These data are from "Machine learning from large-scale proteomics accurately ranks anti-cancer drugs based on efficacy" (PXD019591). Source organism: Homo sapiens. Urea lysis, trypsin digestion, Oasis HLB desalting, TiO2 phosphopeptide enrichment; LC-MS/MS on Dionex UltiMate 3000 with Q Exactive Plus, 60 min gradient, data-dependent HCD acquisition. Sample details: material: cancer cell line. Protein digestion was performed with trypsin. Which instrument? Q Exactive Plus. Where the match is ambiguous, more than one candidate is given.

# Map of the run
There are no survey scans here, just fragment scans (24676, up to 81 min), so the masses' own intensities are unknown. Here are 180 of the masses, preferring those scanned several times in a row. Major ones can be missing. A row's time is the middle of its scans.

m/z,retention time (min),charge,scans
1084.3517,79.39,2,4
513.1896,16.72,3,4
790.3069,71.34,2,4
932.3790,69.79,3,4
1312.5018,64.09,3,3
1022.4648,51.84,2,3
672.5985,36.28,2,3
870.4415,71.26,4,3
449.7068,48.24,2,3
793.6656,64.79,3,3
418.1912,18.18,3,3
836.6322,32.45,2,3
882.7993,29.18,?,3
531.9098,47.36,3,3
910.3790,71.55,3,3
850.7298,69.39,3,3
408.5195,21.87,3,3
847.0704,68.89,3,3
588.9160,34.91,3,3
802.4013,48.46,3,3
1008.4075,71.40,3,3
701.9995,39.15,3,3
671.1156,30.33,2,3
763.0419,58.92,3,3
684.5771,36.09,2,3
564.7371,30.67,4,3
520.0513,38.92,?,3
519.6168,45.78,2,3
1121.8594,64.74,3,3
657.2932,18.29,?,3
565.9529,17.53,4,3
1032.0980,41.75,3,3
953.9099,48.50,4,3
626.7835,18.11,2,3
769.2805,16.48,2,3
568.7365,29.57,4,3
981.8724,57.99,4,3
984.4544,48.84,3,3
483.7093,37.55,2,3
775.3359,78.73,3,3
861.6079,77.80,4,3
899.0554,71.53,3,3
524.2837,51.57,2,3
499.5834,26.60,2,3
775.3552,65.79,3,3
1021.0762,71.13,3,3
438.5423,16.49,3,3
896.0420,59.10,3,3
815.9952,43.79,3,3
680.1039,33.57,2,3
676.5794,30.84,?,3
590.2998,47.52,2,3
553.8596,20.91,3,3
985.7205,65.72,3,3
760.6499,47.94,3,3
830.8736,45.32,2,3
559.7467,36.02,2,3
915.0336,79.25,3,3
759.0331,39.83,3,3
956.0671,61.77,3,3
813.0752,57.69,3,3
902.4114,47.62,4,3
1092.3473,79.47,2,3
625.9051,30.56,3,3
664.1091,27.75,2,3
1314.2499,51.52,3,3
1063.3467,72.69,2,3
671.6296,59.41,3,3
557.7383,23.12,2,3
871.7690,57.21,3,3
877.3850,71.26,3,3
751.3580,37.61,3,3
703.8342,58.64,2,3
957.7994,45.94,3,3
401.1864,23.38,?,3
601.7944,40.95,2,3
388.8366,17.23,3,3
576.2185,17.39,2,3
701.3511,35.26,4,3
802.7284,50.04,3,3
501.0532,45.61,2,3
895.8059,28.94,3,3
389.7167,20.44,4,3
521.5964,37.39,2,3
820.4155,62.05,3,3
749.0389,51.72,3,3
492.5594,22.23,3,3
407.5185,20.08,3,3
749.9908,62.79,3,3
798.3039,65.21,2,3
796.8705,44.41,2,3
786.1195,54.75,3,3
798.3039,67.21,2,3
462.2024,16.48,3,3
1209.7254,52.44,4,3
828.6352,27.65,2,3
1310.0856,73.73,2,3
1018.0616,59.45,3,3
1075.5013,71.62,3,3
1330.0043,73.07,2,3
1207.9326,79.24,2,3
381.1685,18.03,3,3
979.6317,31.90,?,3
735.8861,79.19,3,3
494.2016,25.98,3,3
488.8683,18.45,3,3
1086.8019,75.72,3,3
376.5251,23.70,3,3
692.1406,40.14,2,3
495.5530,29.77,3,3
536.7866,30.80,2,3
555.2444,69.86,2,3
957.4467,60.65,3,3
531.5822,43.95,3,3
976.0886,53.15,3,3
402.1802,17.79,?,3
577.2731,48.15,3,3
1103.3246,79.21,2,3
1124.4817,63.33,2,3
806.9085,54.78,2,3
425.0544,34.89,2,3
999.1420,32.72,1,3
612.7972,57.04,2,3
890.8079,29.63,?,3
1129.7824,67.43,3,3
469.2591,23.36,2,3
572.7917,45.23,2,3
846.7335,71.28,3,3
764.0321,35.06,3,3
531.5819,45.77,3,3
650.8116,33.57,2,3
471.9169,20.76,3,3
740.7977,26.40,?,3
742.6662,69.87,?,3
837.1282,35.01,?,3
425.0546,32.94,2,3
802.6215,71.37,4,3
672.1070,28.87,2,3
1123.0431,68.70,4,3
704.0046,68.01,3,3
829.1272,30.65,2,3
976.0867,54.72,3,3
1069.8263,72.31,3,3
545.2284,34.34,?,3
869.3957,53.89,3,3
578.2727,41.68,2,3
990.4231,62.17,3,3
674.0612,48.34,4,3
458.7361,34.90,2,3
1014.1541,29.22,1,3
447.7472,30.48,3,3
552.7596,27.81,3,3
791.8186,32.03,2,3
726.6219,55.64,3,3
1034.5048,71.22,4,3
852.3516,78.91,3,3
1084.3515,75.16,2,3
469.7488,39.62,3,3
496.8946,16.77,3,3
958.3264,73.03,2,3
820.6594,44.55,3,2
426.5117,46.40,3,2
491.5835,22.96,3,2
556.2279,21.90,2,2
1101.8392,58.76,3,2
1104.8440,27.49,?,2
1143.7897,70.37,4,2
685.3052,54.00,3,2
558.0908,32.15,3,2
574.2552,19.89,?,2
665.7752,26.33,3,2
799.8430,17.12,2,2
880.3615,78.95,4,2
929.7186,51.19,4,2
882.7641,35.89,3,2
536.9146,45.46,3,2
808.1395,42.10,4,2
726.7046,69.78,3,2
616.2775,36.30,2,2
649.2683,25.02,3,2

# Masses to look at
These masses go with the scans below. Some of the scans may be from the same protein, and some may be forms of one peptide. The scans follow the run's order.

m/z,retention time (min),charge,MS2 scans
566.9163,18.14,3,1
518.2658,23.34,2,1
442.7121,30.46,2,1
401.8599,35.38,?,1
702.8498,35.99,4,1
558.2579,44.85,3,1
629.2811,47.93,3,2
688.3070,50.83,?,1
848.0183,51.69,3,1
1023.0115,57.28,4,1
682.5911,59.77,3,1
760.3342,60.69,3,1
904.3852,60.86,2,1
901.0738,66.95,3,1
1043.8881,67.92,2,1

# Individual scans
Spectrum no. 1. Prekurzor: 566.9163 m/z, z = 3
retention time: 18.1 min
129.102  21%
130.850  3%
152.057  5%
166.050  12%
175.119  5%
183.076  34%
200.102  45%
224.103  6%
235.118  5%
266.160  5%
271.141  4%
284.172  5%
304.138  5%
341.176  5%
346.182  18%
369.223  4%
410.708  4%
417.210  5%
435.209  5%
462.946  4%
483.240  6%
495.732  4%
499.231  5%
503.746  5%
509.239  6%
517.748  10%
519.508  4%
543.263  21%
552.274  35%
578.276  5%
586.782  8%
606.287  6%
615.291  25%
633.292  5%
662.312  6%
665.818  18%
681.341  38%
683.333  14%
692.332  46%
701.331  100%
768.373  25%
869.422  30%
Candidates:
* AQATGS[+79.9663]PHTSPTHGGGR	high, 99%
Protein: Dystrobrevin beta (DTNB, O60941)
Annotated peaks:
175.119  y1+
346.182  y4+
483.240  y5+
681.341  y7+
341.176  y7++
768.373  y8+
869.422  y9+
435.209  y9++
503.746  y10++
552.274  y11++
200.102  b2+
271.141  b3+
543.263  y11-H2O++
586.782  y12-H3PO4++
615.291  y13-H3PO4++
665.818  y14-H3PO4++
701.331  y15-H3PO4++
183.076  b2-NH3+
509.239  b11-H3PO4++
235.118  PH internal

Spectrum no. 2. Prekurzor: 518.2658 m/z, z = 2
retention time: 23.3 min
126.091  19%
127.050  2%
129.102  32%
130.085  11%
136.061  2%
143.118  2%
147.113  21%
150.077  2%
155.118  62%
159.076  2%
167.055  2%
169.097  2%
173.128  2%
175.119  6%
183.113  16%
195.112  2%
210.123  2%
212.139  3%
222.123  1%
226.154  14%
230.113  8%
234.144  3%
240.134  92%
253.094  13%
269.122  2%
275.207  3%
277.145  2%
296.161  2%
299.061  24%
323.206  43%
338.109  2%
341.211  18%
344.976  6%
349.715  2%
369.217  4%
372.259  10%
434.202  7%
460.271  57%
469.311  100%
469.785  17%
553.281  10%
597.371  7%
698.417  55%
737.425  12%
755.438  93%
Candidates:
* S[+79.9663]LGTQPPKK	high, 99%
Protein: Nucleolar and coiled-body phosphoprotein 1 (NOLC1, Q14978)
Annotated peaks:
147.113  y1+
275.207  y2+
372.259  y3+
469.311  y4+
597.371  y5+
698.417  y6+
349.715  y6++
755.438  y7+
338.109  b3+
129.102  y1-H2O+
130.085  y1-NH3+
737.425  y7-H2O+
369.217  y7-H2O++
183.113  b2-H3PO4+
240.134  b3-H3PO4+
253.094  a2+
159.076  GT internal
195.112  PP internal
226.154  PK internal
230.113  TQ internal
323.206  PPK internal

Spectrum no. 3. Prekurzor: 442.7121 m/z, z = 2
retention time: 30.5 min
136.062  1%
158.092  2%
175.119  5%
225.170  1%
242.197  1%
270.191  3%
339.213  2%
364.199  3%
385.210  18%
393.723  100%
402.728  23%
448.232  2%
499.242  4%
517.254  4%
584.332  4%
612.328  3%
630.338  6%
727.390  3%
Candidates: not identified

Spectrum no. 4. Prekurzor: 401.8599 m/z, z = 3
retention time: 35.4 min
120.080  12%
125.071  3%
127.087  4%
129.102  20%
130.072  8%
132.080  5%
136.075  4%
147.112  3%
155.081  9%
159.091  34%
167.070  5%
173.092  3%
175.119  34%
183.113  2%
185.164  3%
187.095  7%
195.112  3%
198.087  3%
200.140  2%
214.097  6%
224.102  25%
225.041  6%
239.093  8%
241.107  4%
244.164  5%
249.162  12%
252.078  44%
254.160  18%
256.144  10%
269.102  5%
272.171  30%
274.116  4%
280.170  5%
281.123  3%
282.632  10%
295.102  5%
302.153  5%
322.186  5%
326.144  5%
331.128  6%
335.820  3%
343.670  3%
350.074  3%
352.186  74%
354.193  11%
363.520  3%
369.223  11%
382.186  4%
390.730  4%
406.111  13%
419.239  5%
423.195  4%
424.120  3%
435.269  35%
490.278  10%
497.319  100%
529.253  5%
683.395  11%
Candidates:
* QS[+79.9663]AGPWPRPK	high, 99%
Protein: RAS protein activator like-3 (RASAL3, Q86YV0)
Annotated peaks:
147.112  y1+
244.164  y2+
497.319  y4+
249.162  y4++
683.395  y5+
390.730  y6++
419.239  y7++
424.120  b4+
129.102  y1-H2O+
529.253  y9-H2O++
198.087  b2-H3PO4+
350.074  b3-NH3+
326.144  b4-H3PO4+
406.111  b4-H2O+
423.195  b5-H3PO4+
159.091  imm W

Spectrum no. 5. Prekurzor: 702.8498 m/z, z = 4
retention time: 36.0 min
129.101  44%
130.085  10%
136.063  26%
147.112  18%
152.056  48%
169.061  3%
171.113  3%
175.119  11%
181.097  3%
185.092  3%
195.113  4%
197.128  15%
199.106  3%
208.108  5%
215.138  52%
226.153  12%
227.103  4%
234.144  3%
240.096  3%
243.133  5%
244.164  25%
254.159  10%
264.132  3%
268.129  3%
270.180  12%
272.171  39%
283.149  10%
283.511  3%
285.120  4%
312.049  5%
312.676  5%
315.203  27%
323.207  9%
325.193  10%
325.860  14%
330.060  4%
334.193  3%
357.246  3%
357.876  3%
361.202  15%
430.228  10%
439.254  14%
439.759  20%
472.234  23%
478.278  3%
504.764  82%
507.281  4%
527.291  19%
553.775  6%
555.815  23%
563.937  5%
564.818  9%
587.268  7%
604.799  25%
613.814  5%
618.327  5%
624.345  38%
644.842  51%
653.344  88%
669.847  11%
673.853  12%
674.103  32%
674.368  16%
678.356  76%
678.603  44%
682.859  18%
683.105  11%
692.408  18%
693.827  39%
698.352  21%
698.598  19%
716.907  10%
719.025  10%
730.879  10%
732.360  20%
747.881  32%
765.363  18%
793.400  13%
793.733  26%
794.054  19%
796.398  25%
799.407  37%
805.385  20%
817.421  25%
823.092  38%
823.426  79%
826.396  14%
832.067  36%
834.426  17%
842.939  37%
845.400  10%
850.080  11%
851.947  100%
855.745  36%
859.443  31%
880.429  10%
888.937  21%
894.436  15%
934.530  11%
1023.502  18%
Candidates:
* ELPRPVLEGQQSERT[+79.9663]PNNRPDAPK	low, 45%
* ELPRPVLEGQQS[+79.9663]ERTPNNRPDAPK	low, 40%
Protein: U3 small nucleolar RNA-associated protein 14 homolog A (UTP14A, Q9BVJ6) (or a close relative)
Annotated peaks under the best match:
147.112  y1+
244.164  y2+
315.203  y3+
430.228  y4+
527.291  y5+
504.764  y9++
845.400  y14++
563.937  y14+++
243.133  b2+
692.408  b6+
934.530  b8+
624.345  b11++
793.733  b20+++
832.067  b21+++
855.745  b22+++
129.101  y1-H2O+
130.085  y1-NH3+
894.436  y8-NH3+
732.360  y13-H3PO4++
796.398  y14-H3PO4++
888.937  y16-H3PO4++
478.278  b4-H2O+
851.947  b15-H3PO4++
215.138  a2+
678.356  precursor-H3PO4++++
698.352  precursor-H2O++++
698.598  precursor-NH3++++
439.254  PVLE internal
678.603  precursor-H3PO4++++ isotope

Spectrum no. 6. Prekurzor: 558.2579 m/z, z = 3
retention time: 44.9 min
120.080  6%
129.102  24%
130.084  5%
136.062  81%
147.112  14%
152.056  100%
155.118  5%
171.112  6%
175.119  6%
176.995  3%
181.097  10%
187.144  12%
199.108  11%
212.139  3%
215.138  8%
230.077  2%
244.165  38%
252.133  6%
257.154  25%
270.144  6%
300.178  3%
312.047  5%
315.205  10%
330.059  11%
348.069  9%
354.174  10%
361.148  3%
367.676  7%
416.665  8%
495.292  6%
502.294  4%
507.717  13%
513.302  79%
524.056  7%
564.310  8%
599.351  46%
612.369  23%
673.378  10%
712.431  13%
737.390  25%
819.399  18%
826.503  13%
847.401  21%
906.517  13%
Candidates:
* SS[+79.9663]GKT[+79.9663]PETLVPTAPK	low, 45%
* S[+79.9663]SGKT[+79.9663]PETLVPTAPK	very low, 35%
Protein: Mediator of DNA damage checkpoint protein 1 (MDC1, Q14676), if the peptide is right
Annotated peaks under the best match:
147.112  y1+
244.165  y2+
315.205  y3+
513.302  y5+
257.154  y5++
612.369  y6+
826.503  y8+
129.102  y1-H2O+
495.292  y5-H2O+
252.133  PTA-H2O internal
270.144  PTA internal

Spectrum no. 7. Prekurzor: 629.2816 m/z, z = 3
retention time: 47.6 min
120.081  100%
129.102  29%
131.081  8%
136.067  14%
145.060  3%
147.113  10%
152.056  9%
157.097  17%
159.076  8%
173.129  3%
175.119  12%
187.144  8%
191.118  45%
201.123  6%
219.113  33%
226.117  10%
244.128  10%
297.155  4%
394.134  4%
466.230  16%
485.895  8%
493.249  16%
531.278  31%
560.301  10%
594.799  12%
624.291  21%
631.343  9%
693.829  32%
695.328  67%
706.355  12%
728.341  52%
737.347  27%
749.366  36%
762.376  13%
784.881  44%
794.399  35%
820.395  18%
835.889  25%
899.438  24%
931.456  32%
Candidates:
* VGSASS[+79.9663]EGSIHVAMGNFR	fairly high, 95%
Protein: RAS protein activator like-3 (RASAL3, Q86YV0)
Annotated peaks:
175.119  y1+
493.249  y4+
624.291  y5+
695.328  y6+
794.399  y7+
931.456  y8+
466.230  y8++
594.799  y11++
157.097  b2+
244.128  b3+
693.829  y13-H3PO4++
737.347  y14-H3PO4++
226.117  b3-H2O+
297.155  b4-H2O+
129.102  a2+
131.081  SA-CO internal
145.060  GS internal
159.076  SA internal
173.129  SI-CO internal
201.123  SI internal
120.081  imm F

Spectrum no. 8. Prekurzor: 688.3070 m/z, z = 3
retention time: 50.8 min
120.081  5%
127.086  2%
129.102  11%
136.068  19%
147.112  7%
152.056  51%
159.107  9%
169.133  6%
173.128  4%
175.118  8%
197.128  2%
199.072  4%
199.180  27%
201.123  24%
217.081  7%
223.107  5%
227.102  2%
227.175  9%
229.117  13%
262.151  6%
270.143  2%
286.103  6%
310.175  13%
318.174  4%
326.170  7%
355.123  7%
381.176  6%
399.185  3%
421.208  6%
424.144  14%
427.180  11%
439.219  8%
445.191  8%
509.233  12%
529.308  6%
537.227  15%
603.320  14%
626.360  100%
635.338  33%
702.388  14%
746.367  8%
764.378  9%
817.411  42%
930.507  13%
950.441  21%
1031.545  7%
Candidates:
* LLESSLS[+79.9663]SSEGEEPVEYK	very low, 20%
* LLESS[+79.9663]LSSSEGEEPVEYK	very low, 20%
* LLESSLSS[+79.9663]SEGEEPVEYK	very low, 15%
* LLES[+79.9663]SLSSSEGEEPVEYK	very low, 15%
Protein: Integrin alpha-5 (ITGA5, P08648), if the peptide is right
Annotated peaks under the best match:
147.112  y1+
310.175  y2+
439.219  y3+
635.338  y5+
318.174  y5++
764.378  y6+
950.441  y8+
227.175  b2+
129.102  y1-H2O+
421.208  y3-H2O+
746.367  y6-H2O+
199.180  a2+
326.170  EPV internal

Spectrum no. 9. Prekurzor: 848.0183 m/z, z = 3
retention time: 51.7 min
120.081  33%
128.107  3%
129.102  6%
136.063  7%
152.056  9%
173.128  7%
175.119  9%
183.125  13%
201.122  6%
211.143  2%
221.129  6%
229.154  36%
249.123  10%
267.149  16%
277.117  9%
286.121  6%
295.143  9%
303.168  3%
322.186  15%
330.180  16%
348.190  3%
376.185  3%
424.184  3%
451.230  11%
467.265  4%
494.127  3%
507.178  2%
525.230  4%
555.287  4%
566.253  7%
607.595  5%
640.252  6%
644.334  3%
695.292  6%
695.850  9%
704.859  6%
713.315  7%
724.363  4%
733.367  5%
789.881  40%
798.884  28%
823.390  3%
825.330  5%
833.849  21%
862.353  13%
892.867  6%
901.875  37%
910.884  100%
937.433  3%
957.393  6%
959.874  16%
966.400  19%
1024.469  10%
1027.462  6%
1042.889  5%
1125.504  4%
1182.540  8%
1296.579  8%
Candidates:
* VTFFEPGS[+79.9663]GDENGTSNKEDEFR	high, 99%
Protein: Double-stranded RNA-binding protein Staufen homolog 1 (STAU1, O95793)
Annotated peaks:
175.119  y1+
322.186  y2+
451.230  y3+
566.253  y4+
695.292  y5+
823.390  y6+
937.433  y7+
1024.469  y8+
1125.504  y9+
1182.540  y10+
1296.579  y11+
713.315  y12++
959.874  y17++
201.122  b2+
348.190  b3+
833.849  y15-H3PO4++
862.353  y16-H3PO4++
910.884  y17-H3PO4++
330.180  b3-H2O+
173.128  a2+
221.129  TF-CO internal
249.123  TF internal
267.149  FF-CO internal
277.117  FE internal
295.143  FF internal
424.184  FFE internal
494.127  PGS[+79.9663]GD internal
525.230  TFFE internal
120.081  imm F

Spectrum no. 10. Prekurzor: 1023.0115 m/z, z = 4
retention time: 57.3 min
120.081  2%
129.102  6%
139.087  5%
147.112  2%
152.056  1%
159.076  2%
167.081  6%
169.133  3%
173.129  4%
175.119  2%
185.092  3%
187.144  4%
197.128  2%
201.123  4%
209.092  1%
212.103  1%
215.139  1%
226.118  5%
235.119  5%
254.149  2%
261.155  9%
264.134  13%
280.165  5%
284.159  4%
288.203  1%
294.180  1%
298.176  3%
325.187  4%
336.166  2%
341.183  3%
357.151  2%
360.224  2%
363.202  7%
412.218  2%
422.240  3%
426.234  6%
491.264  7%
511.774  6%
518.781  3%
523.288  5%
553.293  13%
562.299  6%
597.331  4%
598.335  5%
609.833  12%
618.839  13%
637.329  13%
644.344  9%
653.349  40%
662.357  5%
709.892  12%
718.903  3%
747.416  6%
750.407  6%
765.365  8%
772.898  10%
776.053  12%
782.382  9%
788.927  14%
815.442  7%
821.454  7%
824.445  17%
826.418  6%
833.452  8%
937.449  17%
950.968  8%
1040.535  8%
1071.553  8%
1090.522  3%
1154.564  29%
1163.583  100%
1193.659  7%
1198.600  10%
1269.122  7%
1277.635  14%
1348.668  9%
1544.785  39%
Candidates:
* S[+79.9663]PPVQPHTPVTISLGTAPSLQNNQPVEFNHAINYVNK	medium, 80%
* SPPVQPHT[+79.9663]PVTISLGTAPSLQNNQPVEFNHAINYVNK	very low, 20%
Protein: Paired amphipathic helix protein Sin3a (SIN3A, Q96ST3)
Annotated peaks under the best match:
147.112  y1+
261.155  y2+
360.224  y3+
523.288  y4+
637.329  y5+
750.407  y6+
821.454  y7+
1348.668  y11+
1544.785  y13+
772.898  y13++
950.968  y16++
1071.553  y18++
1163.583  y20++
776.053  y20+++
129.102  y1-H2O+
1154.564  y20-H2O++
1269.122  y23-H2O++
167.081  b2-H3PO4+
264.134  b3-H3PO4+
363.202  b4-H3PO4+
491.264  b5-H3PO4+
826.418  b8-H3PO4+
511.774  b10-H3PO4++
562.299  b11-H3PO4++
618.839  b12-H3PO4++
662.357  b13-H3PO4++
718.903  b14-H3PO4++
747.416  b15-H3PO4++
833.452  b17-H3PO4++
159.076  GT internal
169.133  PV-CO internal
173.129  VT-CO internal
185.092  PS internal
187.144  TI-CO internal
197.128  PV internal
201.123  VT internal
215.139  TI internal
226.118  QP internal
235.119  PH internal
280.165  TPV-H2O internal
294.180  PPV internal
298.176  TPV internal
325.187  PVQ internal
336.166  PHT internal
357.151  QNN internal
422.240  PPVQ internal
426.234  PSLQ internal
120.081  imm F

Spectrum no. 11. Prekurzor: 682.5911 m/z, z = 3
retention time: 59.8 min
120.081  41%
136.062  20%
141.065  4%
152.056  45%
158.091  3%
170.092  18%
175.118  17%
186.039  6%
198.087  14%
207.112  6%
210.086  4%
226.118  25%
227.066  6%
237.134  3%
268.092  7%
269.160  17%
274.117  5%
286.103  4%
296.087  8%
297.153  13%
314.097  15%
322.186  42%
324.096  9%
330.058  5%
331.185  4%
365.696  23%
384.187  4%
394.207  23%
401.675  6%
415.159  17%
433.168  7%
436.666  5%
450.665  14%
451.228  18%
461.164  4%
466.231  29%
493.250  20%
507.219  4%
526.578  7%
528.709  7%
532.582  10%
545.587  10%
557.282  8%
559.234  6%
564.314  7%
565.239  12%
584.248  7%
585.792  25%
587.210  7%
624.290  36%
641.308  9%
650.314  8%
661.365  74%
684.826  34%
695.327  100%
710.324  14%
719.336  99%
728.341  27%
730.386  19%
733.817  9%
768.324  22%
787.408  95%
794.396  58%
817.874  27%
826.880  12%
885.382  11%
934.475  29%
Against scan 7, this peptide measures about 159.93 Da heavier. Recurring here: that scan's y1+, y4+, y5+, y6+, y7+ and y8++.
Candidates:
* VGS[+79.9663]ASS[+79.9663]EGS[+79.9663]IHVAMGNFR	fairly high, 95%
Protein: RAS protein activator like-3 (RASAL3, Q86YV0)
Annotated peaks:
175.118  y1+
322.186  y2+
493.250  y4+
624.290  y5+
695.327  y6+
794.396  y7+
466.231  y8++
324.096  b3+
158.091  y1-NH3+
557.282  y10-H3PO4++
585.792  y11-H3PO4++
650.314  y12-H3PO4++
733.817  y13-H3PO4++
226.118  b3-H3PO4+
297.153  b4-H3PO4+
384.187  b5-H3PO4+
120.081  imm F

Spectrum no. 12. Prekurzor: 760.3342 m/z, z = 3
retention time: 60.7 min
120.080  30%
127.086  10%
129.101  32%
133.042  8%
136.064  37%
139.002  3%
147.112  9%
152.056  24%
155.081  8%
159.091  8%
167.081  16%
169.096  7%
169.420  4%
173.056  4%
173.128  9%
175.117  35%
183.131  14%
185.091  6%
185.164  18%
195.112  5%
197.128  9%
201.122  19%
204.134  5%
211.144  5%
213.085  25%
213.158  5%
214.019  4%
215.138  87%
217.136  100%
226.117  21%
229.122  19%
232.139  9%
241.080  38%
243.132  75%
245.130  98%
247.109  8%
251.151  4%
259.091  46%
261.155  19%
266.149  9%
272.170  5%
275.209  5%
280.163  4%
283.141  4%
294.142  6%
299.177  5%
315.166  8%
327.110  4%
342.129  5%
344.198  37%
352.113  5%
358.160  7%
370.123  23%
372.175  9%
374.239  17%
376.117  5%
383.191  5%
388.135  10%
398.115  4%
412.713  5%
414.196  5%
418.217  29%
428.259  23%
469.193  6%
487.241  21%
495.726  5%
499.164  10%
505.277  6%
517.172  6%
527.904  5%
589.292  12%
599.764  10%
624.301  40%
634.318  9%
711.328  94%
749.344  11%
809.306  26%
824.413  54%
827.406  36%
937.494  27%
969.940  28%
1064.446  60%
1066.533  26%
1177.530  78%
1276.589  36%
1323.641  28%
Candidates:
* EEEEEEDMSHFSLRLEGGR	medium, 70%
Protein: Polycomb group RING finger protein 6 (PCGF6, Q9BYE7), if the peptide is right
Annotated peaks:
175.117  y1+
232.139  y2+
266.149  y5++
344.198  y6++
259.091  b2+
388.135  b3+
517.172  b4+
241.080  b2-H2O+
370.123  b3-H2O+
499.164  b4-H2O+
120.080  imm F

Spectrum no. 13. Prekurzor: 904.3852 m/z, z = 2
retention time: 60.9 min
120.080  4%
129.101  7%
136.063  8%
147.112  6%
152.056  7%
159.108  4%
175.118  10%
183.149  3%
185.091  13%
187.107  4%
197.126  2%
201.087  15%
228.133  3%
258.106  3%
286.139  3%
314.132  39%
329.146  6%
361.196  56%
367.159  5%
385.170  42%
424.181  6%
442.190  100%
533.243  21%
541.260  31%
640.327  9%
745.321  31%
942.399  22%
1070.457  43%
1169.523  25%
Candidates:
* [+42.0106]-AAEAGVVGAGAS[+79.9663]PDGDWR	high, 99%
Protein: Isoform 2 of Histone-binding protein RBBP7 (RBBP7, Q16576-2)
Annotated peaks:
175.118  y1+
361.196  y2+
533.243  y4+
745.321  y6+
185.091  b2+
314.132  b3+
385.170  b4+
442.190  b5+
541.260  b6+
640.327  b7+
942.399  y9-H3PO4+
1070.457  y11-H3PO4+
1169.523  y12-H3PO4+
367.159  b4-H2O+
424.181  b5-H2O+
286.139  a3+
201.087  AE internal
228.133  AGV internal
258.106  EAG internal
329.146  AEAG internal

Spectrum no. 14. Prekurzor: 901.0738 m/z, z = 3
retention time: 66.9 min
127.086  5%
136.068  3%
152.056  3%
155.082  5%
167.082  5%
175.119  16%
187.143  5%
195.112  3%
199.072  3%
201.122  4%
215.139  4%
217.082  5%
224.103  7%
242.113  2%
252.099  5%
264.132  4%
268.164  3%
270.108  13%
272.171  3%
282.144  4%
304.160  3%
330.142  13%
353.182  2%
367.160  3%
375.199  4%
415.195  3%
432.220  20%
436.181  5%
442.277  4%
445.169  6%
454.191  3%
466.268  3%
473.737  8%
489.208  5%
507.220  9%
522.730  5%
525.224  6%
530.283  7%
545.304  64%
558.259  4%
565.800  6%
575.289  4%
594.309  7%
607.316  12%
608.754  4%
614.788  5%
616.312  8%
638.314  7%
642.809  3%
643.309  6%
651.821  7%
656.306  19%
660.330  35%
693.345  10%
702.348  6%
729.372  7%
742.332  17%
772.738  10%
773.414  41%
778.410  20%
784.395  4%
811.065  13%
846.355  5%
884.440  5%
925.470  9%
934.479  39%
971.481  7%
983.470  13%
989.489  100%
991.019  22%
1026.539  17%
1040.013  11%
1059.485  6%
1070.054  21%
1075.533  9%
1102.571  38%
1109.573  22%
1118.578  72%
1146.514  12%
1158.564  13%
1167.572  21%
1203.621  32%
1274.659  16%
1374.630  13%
Candidates:
* DGPPSALGS[+79.9663]RES[+79.9663]LATLSELDLGAER	high, 99%
Protein: RAS protein activator like-3 (RASAL3, Q86YV0)
Annotated peaks:
175.119  y1+
304.160  y2+
375.199  y3+
432.220  y4+
545.304  y5+
660.330  y6+
773.414  y7+
989.489  y9+
1102.571  y10+
1203.621  y11+
1274.659  y12+
270.108  b3+
367.160  b4+
454.191  b5+
638.314  b7+
415.195  y4-NH3+
643.309  y6-NH3+
884.440  y8-H2O+
971.481  y9-H2O+
983.470  y18-H3PO4++
1040.013  y19-H3PO4++
1075.533  y20-H3PO4++
1167.572  y22-H3PO4++
252.099  b3-H2O+
436.181  b5-H2O+
507.220  b6-H2O+
608.754  b12-H3PO4++
242.113  a3+
127.086  GP-CO internal
155.082  GP internal
187.143  TL-CO internal
195.112  PP internal
199.072  SE-H2O internal
201.122  LS internal
215.139  TL internal
217.082  SE internal
264.132  PPS-H2O internal
282.144  PPS internal
353.182  PPSA internal
466.268  PPSAL internal

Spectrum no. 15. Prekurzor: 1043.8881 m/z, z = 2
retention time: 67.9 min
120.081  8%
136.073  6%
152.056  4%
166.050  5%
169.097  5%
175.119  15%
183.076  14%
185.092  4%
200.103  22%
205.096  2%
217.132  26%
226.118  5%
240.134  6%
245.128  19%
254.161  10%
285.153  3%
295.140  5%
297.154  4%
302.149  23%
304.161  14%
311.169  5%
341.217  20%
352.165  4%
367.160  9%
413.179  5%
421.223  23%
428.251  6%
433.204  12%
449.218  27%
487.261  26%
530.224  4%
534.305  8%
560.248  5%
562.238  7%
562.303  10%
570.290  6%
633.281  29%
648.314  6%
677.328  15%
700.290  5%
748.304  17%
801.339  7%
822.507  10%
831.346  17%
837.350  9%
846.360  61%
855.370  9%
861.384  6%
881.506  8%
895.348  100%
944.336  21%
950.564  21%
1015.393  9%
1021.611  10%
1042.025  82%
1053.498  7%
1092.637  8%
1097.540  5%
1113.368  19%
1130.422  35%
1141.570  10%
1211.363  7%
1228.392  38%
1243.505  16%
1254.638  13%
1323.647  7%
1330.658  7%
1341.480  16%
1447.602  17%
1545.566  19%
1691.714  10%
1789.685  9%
Candidates:
* AQPFGFIDS[+79.9663]DT[+79.9663]DAEEER	high, 99%
Protein: Mediator of DNA damage checkpoint protein 1 (MDC1, Q14676)
Annotated peaks:
175.119  y1+
304.161  y2+
433.204  y3+
562.238  y4+
633.281  y5+
748.304  y6+
1211.363  y9+
944.336  y15++
200.103  b2+
297.154  b3+
648.314  b6+
831.346  y7-H3PO4+
1113.368  y9-H3PO4+
1228.392  y10-H3PO4+
1341.480  y11-H3PO4+
1545.566  y13-H3PO4+
1789.685  y15-H3PO4+
895.348  y15-H3PO4++
183.076  b2-NH3+
302.149  PFG internal
352.165  FGF internal
449.218  PFGF internal
562.303  PFGFI internal
677.328  PFGFID internal
120.081  imm F

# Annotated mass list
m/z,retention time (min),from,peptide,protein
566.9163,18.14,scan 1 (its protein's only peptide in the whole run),AQATGS[+79.9663]PHTSPTHGGGR,DTNB (rests on one peptide)
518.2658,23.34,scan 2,S[+79.9663]LGTQPPKK,NOLC1
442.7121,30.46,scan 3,unlabelled,-
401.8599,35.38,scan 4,QS[+79.9663]AGPWPRPK,RASAL3
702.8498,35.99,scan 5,ELPRPVLEGQQSERT[+79.9663]PNNRPDAPK (site uncertain),UTP14A (or a close relative)
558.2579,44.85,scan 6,SS[+79.9663]GKT[+79.9663]PETLVPTAPK (only a guess),"MDC1, if the peptide is right"
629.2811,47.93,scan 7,VGSASS[+79.9663]EGSIHVAMGNFR,RASAL3
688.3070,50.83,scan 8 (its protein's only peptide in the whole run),LLESSLS[+79.9663]SSEGEEPVEYK (only a guess),"ITGA5, if the peptide is right (rests on one peptide)"
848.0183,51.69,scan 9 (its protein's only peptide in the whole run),VTFFEPGS[+79.9663]GDENGTSNKEDEFR,STAU1 (rests on one peptide)
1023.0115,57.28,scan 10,S[+79.9663]PPVQPHTPVTISLGTAPSLQNNQPVEFNHAINYVNK (site uncertain),SIN3A
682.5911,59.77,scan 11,VGS[+79.9663]ASS[+79.9663]EGS[+79.9663]IHVAMGNFR,RASAL3
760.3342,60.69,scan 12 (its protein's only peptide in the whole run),EEEEEEDMSHFSLRLEGGR (uncertain),"PCGF6, if the peptide is right (rests on one peptide)"
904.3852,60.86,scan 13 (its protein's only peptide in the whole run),[+42.0106]-AAEAGVVGAGAS[+79.9663]PDGDWR,RBBP7 (rests on one peptide)
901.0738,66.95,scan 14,DGPPSALGS[+79.9663]RES[+79.9663]LATLSELDLGAER,RASAL3
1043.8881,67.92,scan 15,AQPFGFIDS[+79.9663]DT[+79.9663]DAEEER,MDC1

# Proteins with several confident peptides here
- Scans 4, 7, 11 and 14: 3 peptides of RAS protein activator like-3 (RASAL3, Q86YV0). These scans cover residues 162-179, 220-244 and 830-839 of its 1011 residues.